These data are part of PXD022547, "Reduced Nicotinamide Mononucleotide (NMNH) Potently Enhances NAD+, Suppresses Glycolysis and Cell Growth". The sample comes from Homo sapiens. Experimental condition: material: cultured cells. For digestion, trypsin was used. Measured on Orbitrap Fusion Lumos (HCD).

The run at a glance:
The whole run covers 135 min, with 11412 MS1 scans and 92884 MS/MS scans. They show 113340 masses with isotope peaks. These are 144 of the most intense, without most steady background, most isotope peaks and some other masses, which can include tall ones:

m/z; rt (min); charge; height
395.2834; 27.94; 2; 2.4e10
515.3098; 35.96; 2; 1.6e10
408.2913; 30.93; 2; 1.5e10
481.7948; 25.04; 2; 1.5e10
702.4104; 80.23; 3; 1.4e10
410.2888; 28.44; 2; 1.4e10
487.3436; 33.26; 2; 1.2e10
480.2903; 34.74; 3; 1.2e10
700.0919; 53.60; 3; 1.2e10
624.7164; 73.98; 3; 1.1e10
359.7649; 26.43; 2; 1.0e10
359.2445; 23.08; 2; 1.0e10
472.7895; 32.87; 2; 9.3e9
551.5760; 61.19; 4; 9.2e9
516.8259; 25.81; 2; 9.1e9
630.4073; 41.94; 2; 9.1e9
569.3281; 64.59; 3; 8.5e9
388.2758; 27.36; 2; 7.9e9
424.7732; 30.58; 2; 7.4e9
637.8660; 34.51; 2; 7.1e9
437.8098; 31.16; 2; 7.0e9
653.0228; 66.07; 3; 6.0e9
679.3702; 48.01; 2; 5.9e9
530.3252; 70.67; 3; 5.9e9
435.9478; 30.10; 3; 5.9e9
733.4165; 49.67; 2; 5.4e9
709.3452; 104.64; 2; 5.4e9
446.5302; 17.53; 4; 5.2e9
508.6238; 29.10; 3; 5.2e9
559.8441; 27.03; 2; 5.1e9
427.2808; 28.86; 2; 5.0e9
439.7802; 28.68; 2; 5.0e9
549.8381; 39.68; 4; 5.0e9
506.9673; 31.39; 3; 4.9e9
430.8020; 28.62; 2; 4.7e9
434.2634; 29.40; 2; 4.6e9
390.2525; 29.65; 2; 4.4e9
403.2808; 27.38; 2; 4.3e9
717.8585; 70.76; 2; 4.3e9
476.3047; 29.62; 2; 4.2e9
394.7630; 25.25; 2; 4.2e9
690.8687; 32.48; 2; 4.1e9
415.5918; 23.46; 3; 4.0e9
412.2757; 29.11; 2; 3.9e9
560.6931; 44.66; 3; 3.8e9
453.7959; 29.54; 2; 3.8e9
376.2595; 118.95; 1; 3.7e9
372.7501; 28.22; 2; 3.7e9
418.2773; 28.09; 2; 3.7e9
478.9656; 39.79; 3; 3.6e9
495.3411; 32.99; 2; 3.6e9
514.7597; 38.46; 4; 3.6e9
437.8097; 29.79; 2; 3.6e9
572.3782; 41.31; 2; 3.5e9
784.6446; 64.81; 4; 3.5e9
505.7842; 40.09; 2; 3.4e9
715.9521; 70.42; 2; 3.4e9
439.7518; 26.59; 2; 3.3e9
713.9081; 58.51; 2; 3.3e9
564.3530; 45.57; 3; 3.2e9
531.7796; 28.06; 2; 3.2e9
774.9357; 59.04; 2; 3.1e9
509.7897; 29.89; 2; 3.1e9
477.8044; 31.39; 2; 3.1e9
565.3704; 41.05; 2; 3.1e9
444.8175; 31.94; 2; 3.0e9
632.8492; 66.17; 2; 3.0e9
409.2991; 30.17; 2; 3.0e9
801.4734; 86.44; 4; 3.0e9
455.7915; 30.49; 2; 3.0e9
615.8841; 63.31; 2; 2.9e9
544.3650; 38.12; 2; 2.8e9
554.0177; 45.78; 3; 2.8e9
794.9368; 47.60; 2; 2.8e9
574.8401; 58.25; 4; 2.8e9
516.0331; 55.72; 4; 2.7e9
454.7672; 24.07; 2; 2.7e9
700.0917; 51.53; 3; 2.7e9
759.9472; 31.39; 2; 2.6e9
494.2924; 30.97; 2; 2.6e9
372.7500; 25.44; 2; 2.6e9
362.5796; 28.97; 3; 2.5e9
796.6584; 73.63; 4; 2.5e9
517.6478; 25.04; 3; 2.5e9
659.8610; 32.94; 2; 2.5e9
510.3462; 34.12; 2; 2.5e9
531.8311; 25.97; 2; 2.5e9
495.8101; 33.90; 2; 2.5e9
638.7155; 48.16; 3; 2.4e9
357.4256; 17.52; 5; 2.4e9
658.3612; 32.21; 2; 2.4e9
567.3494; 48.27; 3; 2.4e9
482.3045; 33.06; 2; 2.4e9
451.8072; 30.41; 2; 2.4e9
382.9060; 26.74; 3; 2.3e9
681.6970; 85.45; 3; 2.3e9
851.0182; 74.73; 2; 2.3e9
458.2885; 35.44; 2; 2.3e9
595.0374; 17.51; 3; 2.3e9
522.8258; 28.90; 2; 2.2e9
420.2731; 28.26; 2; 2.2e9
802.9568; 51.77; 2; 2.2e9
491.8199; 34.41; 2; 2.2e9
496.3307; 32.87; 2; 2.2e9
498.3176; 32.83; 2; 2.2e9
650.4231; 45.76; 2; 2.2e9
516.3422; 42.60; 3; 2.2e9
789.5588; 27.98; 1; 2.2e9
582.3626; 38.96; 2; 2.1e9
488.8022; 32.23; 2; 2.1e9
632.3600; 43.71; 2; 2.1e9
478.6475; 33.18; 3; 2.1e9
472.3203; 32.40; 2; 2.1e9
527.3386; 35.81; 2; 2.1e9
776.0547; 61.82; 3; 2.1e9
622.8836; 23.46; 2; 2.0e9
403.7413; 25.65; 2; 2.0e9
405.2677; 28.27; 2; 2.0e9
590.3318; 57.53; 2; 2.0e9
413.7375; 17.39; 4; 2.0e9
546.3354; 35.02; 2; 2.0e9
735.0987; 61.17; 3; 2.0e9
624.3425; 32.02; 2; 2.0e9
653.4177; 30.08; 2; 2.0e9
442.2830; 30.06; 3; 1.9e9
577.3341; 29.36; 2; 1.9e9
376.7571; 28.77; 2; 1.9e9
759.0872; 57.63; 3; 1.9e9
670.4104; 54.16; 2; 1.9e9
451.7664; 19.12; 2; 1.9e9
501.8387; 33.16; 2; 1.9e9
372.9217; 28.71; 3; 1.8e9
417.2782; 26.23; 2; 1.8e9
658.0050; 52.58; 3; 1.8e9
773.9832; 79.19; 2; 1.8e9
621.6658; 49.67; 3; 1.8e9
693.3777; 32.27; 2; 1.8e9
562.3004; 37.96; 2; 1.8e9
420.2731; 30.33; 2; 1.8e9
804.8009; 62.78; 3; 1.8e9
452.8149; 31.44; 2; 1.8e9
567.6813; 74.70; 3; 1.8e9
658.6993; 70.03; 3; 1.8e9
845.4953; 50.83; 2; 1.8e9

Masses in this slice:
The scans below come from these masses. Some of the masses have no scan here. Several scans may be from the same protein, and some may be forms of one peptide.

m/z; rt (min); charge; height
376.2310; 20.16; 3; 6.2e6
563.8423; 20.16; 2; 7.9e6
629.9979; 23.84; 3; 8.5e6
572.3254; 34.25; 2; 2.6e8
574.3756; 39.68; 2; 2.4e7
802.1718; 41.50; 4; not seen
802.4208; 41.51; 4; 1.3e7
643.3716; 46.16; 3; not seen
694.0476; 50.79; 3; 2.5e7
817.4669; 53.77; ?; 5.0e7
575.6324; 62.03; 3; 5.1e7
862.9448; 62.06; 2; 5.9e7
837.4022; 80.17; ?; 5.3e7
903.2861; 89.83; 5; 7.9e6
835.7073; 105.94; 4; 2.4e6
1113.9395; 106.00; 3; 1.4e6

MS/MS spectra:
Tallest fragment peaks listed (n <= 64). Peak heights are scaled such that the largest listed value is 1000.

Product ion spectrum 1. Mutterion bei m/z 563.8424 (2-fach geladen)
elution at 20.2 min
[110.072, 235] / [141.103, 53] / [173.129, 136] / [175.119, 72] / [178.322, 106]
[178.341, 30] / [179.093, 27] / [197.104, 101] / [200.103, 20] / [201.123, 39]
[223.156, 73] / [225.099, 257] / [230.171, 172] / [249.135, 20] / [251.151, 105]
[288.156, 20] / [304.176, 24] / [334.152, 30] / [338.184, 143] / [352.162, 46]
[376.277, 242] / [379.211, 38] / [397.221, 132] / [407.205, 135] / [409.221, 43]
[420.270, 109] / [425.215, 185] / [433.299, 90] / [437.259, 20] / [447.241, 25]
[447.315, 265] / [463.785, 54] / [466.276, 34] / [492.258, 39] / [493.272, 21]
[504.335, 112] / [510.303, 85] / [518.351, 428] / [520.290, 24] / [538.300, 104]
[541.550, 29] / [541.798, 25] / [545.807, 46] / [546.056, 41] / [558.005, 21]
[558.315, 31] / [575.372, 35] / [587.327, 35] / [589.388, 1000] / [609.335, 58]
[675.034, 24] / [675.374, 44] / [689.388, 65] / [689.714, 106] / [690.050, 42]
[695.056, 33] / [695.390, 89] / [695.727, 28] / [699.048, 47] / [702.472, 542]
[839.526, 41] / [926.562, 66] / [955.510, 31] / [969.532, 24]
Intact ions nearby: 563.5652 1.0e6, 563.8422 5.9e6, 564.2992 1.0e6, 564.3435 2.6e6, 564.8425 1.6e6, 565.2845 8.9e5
Explained peaks: 376.277 -> y1 +K[+229.1629]; 447.315 -> y2 +A; 518.351 -> y3 +A; 589.388 -> y4 +A; 702.472 -> y5 +L; 839.526 -> y6 +H; 420.270 -> y6²⁺; 926.562 -> y7 +S; 463.785 -> y7²⁺; 201.123 -> b2 +TV; 288.156 -> b3 +S; 425.215 -> b4 +H; 538.300 -> b5 +L; 609.335 -> b6 +A; 407.205 -> b4-H2O; 520.290 -> b5-H2O; 173.129 -> a2; 397.221 -> a4; 510.303 -> a5; 197.104 -> int. SH-CO; 223.156 -> int. HL-CO; 225.099 -> int. SH; 251.151 -> int. HL; 338.184 -> int. SHL; 409.221 -> int. SHLA; 110.072 -> imm H; 230.171 -> intact tag
Candidate: TVSHLAAAK[+229.1629]
Conf.: 99%
From: Msx2-interacting protein (SPEN, Q96T58)

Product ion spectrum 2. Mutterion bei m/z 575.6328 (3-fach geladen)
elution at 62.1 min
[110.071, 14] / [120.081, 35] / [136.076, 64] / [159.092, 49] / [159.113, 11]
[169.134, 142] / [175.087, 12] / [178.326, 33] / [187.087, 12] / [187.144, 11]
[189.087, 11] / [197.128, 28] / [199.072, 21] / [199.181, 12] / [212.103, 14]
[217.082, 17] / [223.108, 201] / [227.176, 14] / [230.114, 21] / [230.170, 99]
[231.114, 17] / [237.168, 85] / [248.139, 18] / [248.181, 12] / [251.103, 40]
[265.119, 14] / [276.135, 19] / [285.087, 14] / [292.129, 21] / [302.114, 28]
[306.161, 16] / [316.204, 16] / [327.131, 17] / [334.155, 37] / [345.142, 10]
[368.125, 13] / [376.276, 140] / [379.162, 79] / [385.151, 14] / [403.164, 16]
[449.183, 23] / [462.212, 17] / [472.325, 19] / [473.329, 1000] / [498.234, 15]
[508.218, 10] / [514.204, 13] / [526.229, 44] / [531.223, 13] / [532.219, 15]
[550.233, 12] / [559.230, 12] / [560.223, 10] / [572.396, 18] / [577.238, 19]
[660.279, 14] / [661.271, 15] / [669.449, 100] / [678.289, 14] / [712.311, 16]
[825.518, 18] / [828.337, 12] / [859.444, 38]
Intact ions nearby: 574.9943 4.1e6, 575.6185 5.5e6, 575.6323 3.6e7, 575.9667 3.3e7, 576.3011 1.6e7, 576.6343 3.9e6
Explained peaks: 376.276 -> y1 +K[+229.1629]; 473.329 -> y2 +P; 237.168 -> y2²⁺; 572.396 -> y3 +V; 669.449 -> y4 +P; 251.103 -> b2 +SY; 379.162 -> b3 +Q; 526.229 -> b4 +F; 712.311 -> b5 +W; 508.218 -> b4-H2O; 223.108 -> a2; 498.234 -> a4; 169.134 -> int. PV-CO; 189.087 -> int. DT-CO; 197.128 -> int. PV; 199.072 -> int. DT-H2O; 212.103 -> int. TQ-H2O; 217.082 -> int. DT; 230.114 -> int. TQ; 248.139 -> int. QF-CO; 276.135 -> int. QF; 292.129 -> int. YQ; 302.114 -> int. WD; 306.161 -> int. FW-CO; 327.131 -> int. DTQ-H2O; 334.155 -> int. FW; 345.142 -> int. DTQ; 385.151 -> int. WDT-H2O; 403.164 -> int. WDT; 449.183 -> int. FWD; 462.212 -> int. QFW; 531.223 -> int. WDTQ; 550.233 -> int. FWDT; 577.238 -> int. QFWD; 120.081 -> imm F; 136.076 -> imm Y; 159.092 -> imm W; 230.170 -> intact tag
Candidate: SYQFWDTQPVPK[+229.1629]
Conf.: 99%
From: Glycylpeptide N-tetradecanoyltransferase 1 (NMT1, P30419)

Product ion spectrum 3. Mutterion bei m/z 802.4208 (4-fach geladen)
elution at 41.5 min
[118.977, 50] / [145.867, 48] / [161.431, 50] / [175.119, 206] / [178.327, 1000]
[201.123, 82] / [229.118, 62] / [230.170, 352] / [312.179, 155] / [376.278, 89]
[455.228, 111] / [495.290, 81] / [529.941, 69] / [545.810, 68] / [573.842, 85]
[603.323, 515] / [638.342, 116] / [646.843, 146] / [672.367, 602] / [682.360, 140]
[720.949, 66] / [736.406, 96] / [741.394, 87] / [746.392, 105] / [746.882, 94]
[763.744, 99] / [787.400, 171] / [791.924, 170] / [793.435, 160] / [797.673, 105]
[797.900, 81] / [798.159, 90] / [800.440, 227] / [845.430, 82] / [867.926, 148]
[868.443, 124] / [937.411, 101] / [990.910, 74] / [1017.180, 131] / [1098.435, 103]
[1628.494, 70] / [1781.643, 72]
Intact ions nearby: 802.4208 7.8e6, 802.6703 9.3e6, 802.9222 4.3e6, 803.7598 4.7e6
Explained peaks: 175.119 -> y1 +R; 672.367 -> y6; 787.400 -> y7 +N[+0.9840]; 638.342 -> y9²⁺ +K[+229.1629]M; 736.406 -> y11²⁺ +PV; 800.440 -> y12²⁺ +Q; 495.290 -> b5²⁺; 545.810 -> b6²⁺ +T; 603.323 -> b7²⁺ +D; 646.843 -> b8²⁺ +S; 682.360 -> b9²⁺ +A; 746.392 -> b10²⁺ +Q; 867.926 -> b12²⁺ +DQ; 845.430 -> b17³⁺; 455.228 -> y4-NH3; 791.924 -> y12-NH3²⁺; 797.673 -> precursor-H2O⁴⁺; 797.900 -> precursor-NH3⁴⁺; 201.123 -> int. SL; 230.170 -> intact tag
Candidate: [+229.1629]-EK[+229.1629]GSETDSAQDQPVK[+229.1629]MN[+0.9840]SLPAER at M+1
Conf.: 85%
Runners-up: something unlisted - 15%
From: Glycylpeptide N-tetradecanoyltransferase 1 (NMT1, P30419)

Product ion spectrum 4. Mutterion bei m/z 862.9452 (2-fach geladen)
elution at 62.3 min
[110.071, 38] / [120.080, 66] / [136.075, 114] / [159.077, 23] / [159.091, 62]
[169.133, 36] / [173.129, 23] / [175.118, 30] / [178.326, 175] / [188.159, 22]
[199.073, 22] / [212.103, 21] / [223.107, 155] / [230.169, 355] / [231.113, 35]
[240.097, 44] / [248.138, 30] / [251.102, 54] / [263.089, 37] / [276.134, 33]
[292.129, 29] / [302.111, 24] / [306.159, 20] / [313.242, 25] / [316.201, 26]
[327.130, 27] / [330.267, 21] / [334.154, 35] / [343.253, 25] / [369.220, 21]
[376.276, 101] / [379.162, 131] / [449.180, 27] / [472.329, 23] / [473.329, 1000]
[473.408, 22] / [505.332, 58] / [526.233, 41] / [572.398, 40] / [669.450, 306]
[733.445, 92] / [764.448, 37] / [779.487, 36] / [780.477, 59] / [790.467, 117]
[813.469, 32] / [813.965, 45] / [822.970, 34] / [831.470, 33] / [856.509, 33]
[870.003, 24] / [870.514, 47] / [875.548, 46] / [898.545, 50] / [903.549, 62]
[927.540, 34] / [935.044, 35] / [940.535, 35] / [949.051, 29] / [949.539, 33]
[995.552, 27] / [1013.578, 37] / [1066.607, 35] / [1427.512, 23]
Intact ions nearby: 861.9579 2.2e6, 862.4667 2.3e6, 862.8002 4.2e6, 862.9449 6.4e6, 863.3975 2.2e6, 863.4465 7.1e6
The same neutral mass as scan 2, in a different charge state and at about the same time. Recurring here: scan 2's b2, b3, b4, y1, y2, y3 and y4.
Explained peaks: 376.276 -> y1 +K[+229.1629]; 473.329 -> y2 +P; 572.398 -> y3 +V; 669.450 -> y4 +P; 898.545 -> y6 +TQ; 1013.578 -> y7 +D; 251.102 -> b2 +SY; 379.162 -> b3 +Q; 526.233 -> b4 +F; 780.477 -> y5-NH3; 223.107 -> a2; 248.138 -> int. QF-CO; 276.134 -> int. QF; 292.129 -> int. YQ; 302.111 -> int. WD; 306.159 -> int. FW-CO; 334.154 -> int. FW; 449.180 -> int. FWD; 120.080 -> imm F; 136.075 -> imm Y; 159.091 -> imm W; 230.169 -> intact tag
Candidate: SYQFWDTQPVPK[+229.1629]
Conf.: 99%
From: Glycylpeptide N-tetradecanoyltransferase 1 (NMT1, P30419)

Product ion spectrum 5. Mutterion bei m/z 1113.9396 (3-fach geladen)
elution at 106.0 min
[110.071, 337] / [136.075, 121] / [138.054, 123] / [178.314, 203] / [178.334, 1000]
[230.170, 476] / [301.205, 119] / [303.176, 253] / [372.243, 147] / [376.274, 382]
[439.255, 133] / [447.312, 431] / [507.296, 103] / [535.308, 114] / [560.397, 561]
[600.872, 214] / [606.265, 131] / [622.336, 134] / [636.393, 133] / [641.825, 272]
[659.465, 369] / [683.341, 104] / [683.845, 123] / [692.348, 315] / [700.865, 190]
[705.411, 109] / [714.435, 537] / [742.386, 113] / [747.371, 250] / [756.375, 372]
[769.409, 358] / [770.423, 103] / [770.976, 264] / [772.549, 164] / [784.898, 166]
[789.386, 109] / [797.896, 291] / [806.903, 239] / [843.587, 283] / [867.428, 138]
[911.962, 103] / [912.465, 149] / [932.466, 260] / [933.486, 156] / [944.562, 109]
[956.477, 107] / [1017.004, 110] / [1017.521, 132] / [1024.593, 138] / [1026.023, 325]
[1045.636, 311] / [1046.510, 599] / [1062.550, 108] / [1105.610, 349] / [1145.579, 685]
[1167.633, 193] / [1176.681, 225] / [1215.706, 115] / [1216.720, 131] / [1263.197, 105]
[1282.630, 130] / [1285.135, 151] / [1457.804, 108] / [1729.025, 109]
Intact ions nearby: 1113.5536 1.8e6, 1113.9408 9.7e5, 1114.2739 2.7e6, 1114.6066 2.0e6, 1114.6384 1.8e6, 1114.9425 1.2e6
Explained peaks: 376.274 -> y1 +K[+229.1629]; 447.312 -> y2 +A; 560.397 -> y3 +L; 659.465 -> y4 +V; 772.549 -> y5 +L; 843.587 -> y6 +A; 1045.636 -> y8 +SD; 1176.681 -> y9 +M; 301.205 -> b1 +[+229.1629]-A; 372.243 -> b2 +A; 535.308 -> b3 +Y; 622.336 -> b4 +S; 769.409 -> b5 +F; 932.466 -> b6 +Y; 1046.510 -> b7 +N; 1145.579 -> b8 +V; 1282.630 -> b9 +H; 641.825 -> b9²⁺; 692.348 -> b10²⁺ +T; 756.375 -> b11²⁺ +Q; 806.903 -> b12²⁺ +T; 911.962 -> b14²⁺ +PL; 1026.023 -> b16²⁺ +LD; 636.393 -> y10-H2O²⁺; 683.341 -> b10-H2O²⁺; 683.845 -> b10-NH3²⁺; 747.371 -> b11-H2O²⁺; 797.896 -> b12-H2O²⁺; 1017.004 -> b16-H2O²⁺; 1017.521 -> b16-NH3²⁺; 439.255 -> int. PLLD; 110.071 -> imm H; 136.075 -> imm Y; 230.170 -> intact tag; 912.465 -> b14²⁺+i
Candidate: [+229.1629]-AAYSFYNVHTQTPLLDLMSDALVLAK[+229.1629]
Conf.: 99%
From: Glycylpeptide N-tetradecanoyltransferase 1 (NMT1, P30419)

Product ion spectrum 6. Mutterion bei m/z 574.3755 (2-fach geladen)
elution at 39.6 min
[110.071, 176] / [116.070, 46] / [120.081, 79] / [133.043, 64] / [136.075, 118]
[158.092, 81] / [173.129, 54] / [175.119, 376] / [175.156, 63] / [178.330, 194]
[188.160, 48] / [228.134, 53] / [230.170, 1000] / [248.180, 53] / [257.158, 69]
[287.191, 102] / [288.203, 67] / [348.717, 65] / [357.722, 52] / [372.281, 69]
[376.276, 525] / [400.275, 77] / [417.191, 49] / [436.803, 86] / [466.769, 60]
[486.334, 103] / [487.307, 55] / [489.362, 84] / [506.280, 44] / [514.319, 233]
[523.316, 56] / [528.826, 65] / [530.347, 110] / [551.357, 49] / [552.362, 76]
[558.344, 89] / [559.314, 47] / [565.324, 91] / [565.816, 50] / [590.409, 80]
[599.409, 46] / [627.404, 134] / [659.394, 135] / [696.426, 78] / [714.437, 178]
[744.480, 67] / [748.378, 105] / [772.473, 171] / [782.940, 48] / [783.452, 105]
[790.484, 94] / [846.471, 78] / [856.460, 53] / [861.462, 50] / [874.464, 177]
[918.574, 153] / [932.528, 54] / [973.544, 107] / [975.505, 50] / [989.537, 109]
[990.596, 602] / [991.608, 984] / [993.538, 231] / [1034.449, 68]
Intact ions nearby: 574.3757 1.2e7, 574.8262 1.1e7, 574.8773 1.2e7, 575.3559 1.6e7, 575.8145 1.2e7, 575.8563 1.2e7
Explained peaks: 376.276 -> y1 +K[+229.1629]; 489.362 -> y2 +L; 590.409 -> y3 +T; 487.307 -> b3 +[+229.1629]-SLG; 558.344 -> b4 +A; 659.394 -> b5 +T; 772.473 -> b6 +L; 530.347 -> a4; 744.480 -> a6; 230.170 -> intact tag
Candidate: [+229.1629]-SLGATLK[+229.1629]
Conf.: 15%
Runners-up: [+229.1629]-GSLTAIK[+229.1629] - 10%; something unlisted - 75%
From: 5'-3' DNA helicase ZGRF1 (ZGRF1, Q86YA3) (or a close relative), if the peptide is right
Likely also present: [+229.1629]-GINLSC[+57.0215]VR, charge 2, m/z 574.33; its peaks: 175.119 -> y1; 400.275 -> b2; 514.319 -> b3; 627.404 -> b4; 714.437 -> b5; 748.378 -> y6; 861.462 -> y7; 874.464 -> b6

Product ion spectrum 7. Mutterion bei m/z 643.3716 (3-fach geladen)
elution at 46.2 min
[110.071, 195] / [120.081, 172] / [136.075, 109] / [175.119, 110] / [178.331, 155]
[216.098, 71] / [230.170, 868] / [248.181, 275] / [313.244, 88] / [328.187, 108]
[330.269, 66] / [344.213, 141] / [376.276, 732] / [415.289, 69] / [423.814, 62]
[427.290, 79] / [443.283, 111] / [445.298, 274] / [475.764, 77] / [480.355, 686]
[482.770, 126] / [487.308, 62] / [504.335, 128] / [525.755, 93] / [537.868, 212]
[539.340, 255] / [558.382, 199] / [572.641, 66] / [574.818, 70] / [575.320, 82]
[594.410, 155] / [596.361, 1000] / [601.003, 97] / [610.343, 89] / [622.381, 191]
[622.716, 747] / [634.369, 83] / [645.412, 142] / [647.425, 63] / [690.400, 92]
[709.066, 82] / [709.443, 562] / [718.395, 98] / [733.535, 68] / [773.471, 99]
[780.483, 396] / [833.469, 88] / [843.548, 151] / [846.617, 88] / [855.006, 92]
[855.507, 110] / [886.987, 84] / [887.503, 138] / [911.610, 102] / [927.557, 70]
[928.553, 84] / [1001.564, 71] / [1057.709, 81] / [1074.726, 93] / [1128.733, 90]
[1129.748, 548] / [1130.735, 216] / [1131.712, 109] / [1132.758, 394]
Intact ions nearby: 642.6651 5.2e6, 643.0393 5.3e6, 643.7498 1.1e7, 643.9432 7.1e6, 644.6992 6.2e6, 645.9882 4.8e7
Explained peaks: 376.276 -> y1 +K[+229.1629]; 539.340 -> y2 +Y; 596.361 -> y3 +G; 709.443 -> y4 +L; 780.483 -> y5 +A; 927.557 -> y6 +F; 445.298 -> b2 +SK[+229.1629]; 558.382 -> b3 +L; 645.412 -> b4 +S; 773.471 -> b5 +Q; 1001.564 -> b7 +NN; 574.818 -> b8²⁺ +F; 610.343 -> b9²⁺ +A; 427.290 -> b2-H2O; 120.081 -> imm F; 136.075 -> imm Y; 230.170 -> intact tag; 575.320 -> b8²⁺+i
Candidate: SK[+229.1629]LSQNNFALGYK[+229.1629]
Conf.: 99%
From: Non-selective voltage-gated ion channel VDAC3 (VDAC3, Q9Y277)

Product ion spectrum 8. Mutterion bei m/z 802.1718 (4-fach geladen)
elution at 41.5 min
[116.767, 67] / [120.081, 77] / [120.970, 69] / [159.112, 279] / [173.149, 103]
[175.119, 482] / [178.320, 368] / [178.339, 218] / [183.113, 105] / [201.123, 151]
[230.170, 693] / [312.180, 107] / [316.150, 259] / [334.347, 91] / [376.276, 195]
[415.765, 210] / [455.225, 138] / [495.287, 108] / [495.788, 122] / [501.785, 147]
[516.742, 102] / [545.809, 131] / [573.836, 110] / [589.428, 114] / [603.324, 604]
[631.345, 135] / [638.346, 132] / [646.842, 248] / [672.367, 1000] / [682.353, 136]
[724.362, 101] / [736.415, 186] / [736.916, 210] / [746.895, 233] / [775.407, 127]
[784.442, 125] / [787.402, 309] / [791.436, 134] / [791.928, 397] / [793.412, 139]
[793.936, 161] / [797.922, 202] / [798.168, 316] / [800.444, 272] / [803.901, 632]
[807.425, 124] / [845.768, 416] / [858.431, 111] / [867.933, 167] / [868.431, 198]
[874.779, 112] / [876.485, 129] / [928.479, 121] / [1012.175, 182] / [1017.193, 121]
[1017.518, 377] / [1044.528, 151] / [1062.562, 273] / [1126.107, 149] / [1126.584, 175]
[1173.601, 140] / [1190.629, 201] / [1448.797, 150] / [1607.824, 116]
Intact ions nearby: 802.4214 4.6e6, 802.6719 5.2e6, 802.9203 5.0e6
Explained peaks: 175.119 -> y1 +R; 672.367 -> y6; 787.402 -> y7 +N[+0.9840]; 638.346 -> y9²⁺ +K[+229.1629]M; 736.415 -> y11²⁺ +PV; 800.444 -> y12²⁺ +Q; 495.287 -> b5²⁺; 545.809 -> b6²⁺ +T; 603.324 -> b7²⁺ +D; 646.842 -> b8²⁺ +S; 682.353 -> b9²⁺ +A; 803.901 -> b11²⁺ +QD; 867.933 -> b12²⁺ +Q; 455.225 -> y4-NH3; 791.436 -> y12-H2O²⁺; 791.928 -> y12-NH3²⁺; 797.922 -> precursor-NH3⁴⁺; 316.150 -> int. N[+0.9840]SL; 230.170 -> intact tag; 495.788 -> b5²⁺+i; 736.916 -> y11²⁺+i; 798.168 -> precursor-NH3⁴⁺+i; 868.431 -> b12²⁺+i
Candidate: [+229.1629]-EK[+229.1629]GSETDSAQDQPVK[+229.1629]MN[+0.9840]SLPAER
Conf.: 98%
From: Glycylpeptide N-tetradecanoyltransferase 1 (NMT1, P30419)

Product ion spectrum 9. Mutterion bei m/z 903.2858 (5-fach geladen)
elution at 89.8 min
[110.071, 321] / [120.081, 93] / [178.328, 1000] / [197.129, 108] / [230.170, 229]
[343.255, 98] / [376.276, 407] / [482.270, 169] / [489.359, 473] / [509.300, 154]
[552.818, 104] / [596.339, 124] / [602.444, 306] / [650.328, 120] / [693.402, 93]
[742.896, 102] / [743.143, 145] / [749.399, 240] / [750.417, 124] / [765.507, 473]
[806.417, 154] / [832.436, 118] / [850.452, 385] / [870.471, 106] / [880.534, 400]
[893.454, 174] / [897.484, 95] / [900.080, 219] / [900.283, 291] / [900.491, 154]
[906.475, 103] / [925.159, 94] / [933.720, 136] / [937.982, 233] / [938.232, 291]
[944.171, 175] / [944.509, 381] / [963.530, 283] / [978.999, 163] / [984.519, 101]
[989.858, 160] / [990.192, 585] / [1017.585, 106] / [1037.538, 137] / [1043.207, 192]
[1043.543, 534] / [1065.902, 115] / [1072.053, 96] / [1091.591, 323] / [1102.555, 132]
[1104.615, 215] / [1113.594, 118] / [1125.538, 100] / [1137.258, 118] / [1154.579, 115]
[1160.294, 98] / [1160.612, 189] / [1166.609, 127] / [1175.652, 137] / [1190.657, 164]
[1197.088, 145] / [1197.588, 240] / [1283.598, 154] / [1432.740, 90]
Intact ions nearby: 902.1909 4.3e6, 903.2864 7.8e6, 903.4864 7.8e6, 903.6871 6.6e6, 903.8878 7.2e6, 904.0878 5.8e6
Explained peaks: 376.276 -> y1 +K[+229.1629]; 489.359 -> y2 +L; 602.444 -> y3 +I; 765.507 -> y4 +Y; 880.534 -> y5 +D; 1017.585 -> y6 +H; 509.300 -> y6²⁺; 1104.615 -> y7 +S; 552.818 -> y7²⁺; 1175.652 -> y8 +A; 693.402 -> y10²⁺ +PL; 750.417 -> y11²⁺ +N; 925.159 -> y24³⁺; 944.171 -> y25³⁺ +G; 989.858 -> y26³⁺ +H; 343.255 -> b1 +[+229.1629]-L; 749.399 -> b5; 850.452 -> b6 +T; 963.530 -> b7 +L; 1091.591 -> b8 +Q; 1190.657 -> b9 +V; 1432.740 -> b11 +QN; 870.471 -> b14²⁺ +IHG; 1072.053 -> b18²⁺; 1043.207 -> b28³⁺; 832.436 -> b6-H2O; 897.484 -> b15-NH3²⁺; 110.071 -> imm H; 120.081 -> imm F; 230.170 -> intact tag; 944.509 -> y25³⁺+i; 1043.543 -> b28³⁺+i
Candidate: [+229.1629]-LSFGDTLQVQNIHGAFNALGGADRLTSNPLASHDYILK[+229.1629]
Conf.: 99%
From: Endoplasmic reticulum-Golgi intermediate compartment protein 1 (ERGIC1, Q969X5)

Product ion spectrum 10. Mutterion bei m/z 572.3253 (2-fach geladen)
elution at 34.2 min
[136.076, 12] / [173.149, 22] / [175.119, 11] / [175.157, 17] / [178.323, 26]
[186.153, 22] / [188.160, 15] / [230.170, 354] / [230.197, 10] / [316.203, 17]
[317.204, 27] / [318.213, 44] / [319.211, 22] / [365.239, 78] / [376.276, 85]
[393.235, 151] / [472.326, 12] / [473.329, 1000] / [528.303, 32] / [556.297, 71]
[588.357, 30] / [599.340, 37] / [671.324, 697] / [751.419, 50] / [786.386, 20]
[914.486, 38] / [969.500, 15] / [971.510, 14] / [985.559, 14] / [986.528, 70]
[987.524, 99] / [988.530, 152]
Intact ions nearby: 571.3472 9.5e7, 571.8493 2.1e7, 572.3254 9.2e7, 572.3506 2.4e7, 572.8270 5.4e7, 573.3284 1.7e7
Explained peaks: none
Candidate: not identified

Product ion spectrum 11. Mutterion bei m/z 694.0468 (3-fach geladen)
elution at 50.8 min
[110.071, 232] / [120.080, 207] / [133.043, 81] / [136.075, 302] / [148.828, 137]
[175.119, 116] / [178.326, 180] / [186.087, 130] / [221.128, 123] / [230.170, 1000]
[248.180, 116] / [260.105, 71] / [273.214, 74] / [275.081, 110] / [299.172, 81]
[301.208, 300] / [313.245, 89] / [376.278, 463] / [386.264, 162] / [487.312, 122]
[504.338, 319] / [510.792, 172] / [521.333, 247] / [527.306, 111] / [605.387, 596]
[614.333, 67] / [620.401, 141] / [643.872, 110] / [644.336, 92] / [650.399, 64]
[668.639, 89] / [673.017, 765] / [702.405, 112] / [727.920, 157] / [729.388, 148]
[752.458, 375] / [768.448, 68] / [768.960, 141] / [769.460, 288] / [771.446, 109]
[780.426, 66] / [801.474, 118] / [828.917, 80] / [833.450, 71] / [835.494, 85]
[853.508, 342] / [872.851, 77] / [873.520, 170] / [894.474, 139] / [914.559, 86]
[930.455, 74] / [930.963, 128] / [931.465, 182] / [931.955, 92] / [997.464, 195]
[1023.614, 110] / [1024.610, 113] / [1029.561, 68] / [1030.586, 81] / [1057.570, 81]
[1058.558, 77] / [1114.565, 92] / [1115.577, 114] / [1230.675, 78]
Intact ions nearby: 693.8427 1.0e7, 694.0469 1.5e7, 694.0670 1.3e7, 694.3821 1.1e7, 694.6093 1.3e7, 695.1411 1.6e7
Explained peaks: 376.278 -> y1 +K[+229.1629]; 504.338 -> y2 +Q; 605.387 -> y3 +T; 752.458 -> y4 +F; 853.508 -> y5 +T; 1023.614 -> y7 +GL; 521.333 -> b2 +YK[+229.1629]; 620.401 -> b3 +V; 780.426 -> b4 +C[+57.0215]; 894.474 -> b5 +N; 1114.565 -> b7 +YG; 614.333 -> b8²⁺ +L; 487.312 -> y2-NH3; 835.494 -> y5-H2O; 729.388 -> b10-H2O²⁺; 120.080 -> imm F; 133.043 -> imm C(cam); 136.075 -> imm Y; 230.170 -> intact tag; 1024.610 -> y7+i; 1115.577 -> b7+i
Candidate: YK[+229.1629]VC[+57.0215]NYGLTFTQK[+229.1629]
Conf.: 99%
From: Non-selective voltage-gated ion channel VDAC3 (VDAC3, Q9Y277)

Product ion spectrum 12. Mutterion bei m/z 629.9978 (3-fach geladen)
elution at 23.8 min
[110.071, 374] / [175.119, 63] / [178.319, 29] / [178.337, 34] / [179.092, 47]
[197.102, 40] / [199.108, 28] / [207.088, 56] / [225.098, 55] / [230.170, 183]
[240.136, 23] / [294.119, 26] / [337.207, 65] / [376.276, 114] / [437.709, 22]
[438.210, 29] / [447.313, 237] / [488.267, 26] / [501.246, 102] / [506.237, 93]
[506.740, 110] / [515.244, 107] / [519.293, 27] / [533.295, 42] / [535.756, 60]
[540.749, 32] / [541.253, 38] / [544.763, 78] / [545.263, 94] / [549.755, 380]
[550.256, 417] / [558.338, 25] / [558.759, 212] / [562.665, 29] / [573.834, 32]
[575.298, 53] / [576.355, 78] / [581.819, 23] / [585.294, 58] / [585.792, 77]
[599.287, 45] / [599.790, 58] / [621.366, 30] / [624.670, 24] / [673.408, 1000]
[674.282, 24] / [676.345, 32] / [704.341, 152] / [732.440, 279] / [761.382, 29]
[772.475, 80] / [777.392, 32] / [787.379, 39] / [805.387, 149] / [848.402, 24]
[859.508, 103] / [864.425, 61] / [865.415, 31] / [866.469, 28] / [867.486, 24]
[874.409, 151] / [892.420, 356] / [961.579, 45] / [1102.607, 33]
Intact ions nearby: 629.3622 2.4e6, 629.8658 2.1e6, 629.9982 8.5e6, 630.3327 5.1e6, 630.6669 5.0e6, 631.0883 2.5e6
Explained peaks: 376.276 -> y1 +K[+229.1629]; 447.313 -> y2 +A; 576.355 -> y3 +E; 673.408 -> y4 +P; 337.207 -> y4²⁺; 772.475 -> y5 +V; 859.508 -> y6 +S; 488.267 -> b3 +[+229.1629]-GNS; 575.298 -> b4 +S; 704.341 -> b5 +E; 805.387 -> b6 +T; 892.420 -> b7 +S; 515.244 -> b8²⁺ +H; 558.759 -> b9²⁺ +S; 533.295 -> y8-H2O²⁺; 787.379 -> b6-H2O; 874.409 -> b7-H2O; 506.237 -> b8-H2O²⁺; 549.755 -> b9-H2O²⁺; 599.287 -> b10-H2O²⁺; 676.345 -> a5; 777.392 -> a6; 864.425 -> a7; 197.102 -> int. SH-CO; 207.088 -> int. SH-H2O; 225.098 -> int. SH; 110.071 -> imm H; 230.170 -> intact tag; 506.740 -> b8-H2O²⁺+i; 550.256 -> b9-H2O²⁺+i; 599.790 -> b10-H2O²⁺+i
Candidate: [+229.1629]-GNSSETSHSVPEAK[+229.1629]
Conf.: 99%
From: Msx2-interacting protein (SPEN, Q96T58)

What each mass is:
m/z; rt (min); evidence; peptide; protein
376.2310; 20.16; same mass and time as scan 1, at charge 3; TVSHLAAAK[+229.1629]; SPEN
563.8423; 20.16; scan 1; TVSHLAAAK[+229.1629]; SPEN
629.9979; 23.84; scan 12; [+229.1629]-GNSSETSHSVPEAK[+229.1629]; SPEN
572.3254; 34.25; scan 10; unassigned; -
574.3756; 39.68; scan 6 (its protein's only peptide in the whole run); [+229.1629]-SLGATLK[+229.1629] (only a guess); ZGRF1 (or a close relative), if the peptide is right (rests on one peptide)
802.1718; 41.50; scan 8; [+229.1629]-EK[+229.1629]GSETDSAQDQPVK[+229.1629]MN[+0.9840]SLPAER; NMT1
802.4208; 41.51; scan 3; [+229.1629]-EK[+229.1629]GSETDSAQDQPVK[+229.1629]MN[+0.9840]SLPAER at M+1; NMT1
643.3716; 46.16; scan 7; SK[+229.1629]LSQNNFALGYK[+229.1629]; VDAC3
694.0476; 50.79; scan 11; YK[+229.1629]VC[+57.0215]NYGLTFTQK[+229.1629]; VDAC3
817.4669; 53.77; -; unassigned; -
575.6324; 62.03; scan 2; SYQFWDTQPVPK[+229.1629]; NMT1
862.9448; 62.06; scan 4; SYQFWDTQPVPK[+229.1629]; NMT1
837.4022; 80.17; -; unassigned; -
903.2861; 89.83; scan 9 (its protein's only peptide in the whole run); [+229.1629]-LSFGDTLQVQNIHGAFNALGGADRLTSNPLASHDYILK[+229.1629]; ERGIC1 (rests on one peptide)
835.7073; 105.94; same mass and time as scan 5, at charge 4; [+229.1629]-AAYSFYNVHTQTPLLDLMSDALVLAK[+229.1629]; NMT1
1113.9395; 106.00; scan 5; [+229.1629]-AAYSFYNVHTQTPLLDLMSDALVLAK[+229.1629]; NMT1

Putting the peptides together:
- Scans 1 and 12: 2 peptides of Msx2-interacting protein (SPEN, Q96T58). These scans cover residues 2303-2316 and 3012-3020 of its 3664 residues.
- Scans 2, 3, 4, 5 and 8: 3 peptides of Glycylpeptide N-tetradecanoyltransferase 1 (NMT1, P30419). These scans cover residues 66-88, 116-127 and 418-443 of its 496 residues.
- Scans 7 and 11: 2 peptides of Non-selective voltage-gated ion channel VDAC3 (VDAC3, Q9Y277). These scans cover residues 62-74 and 162-174 of its 283 residues.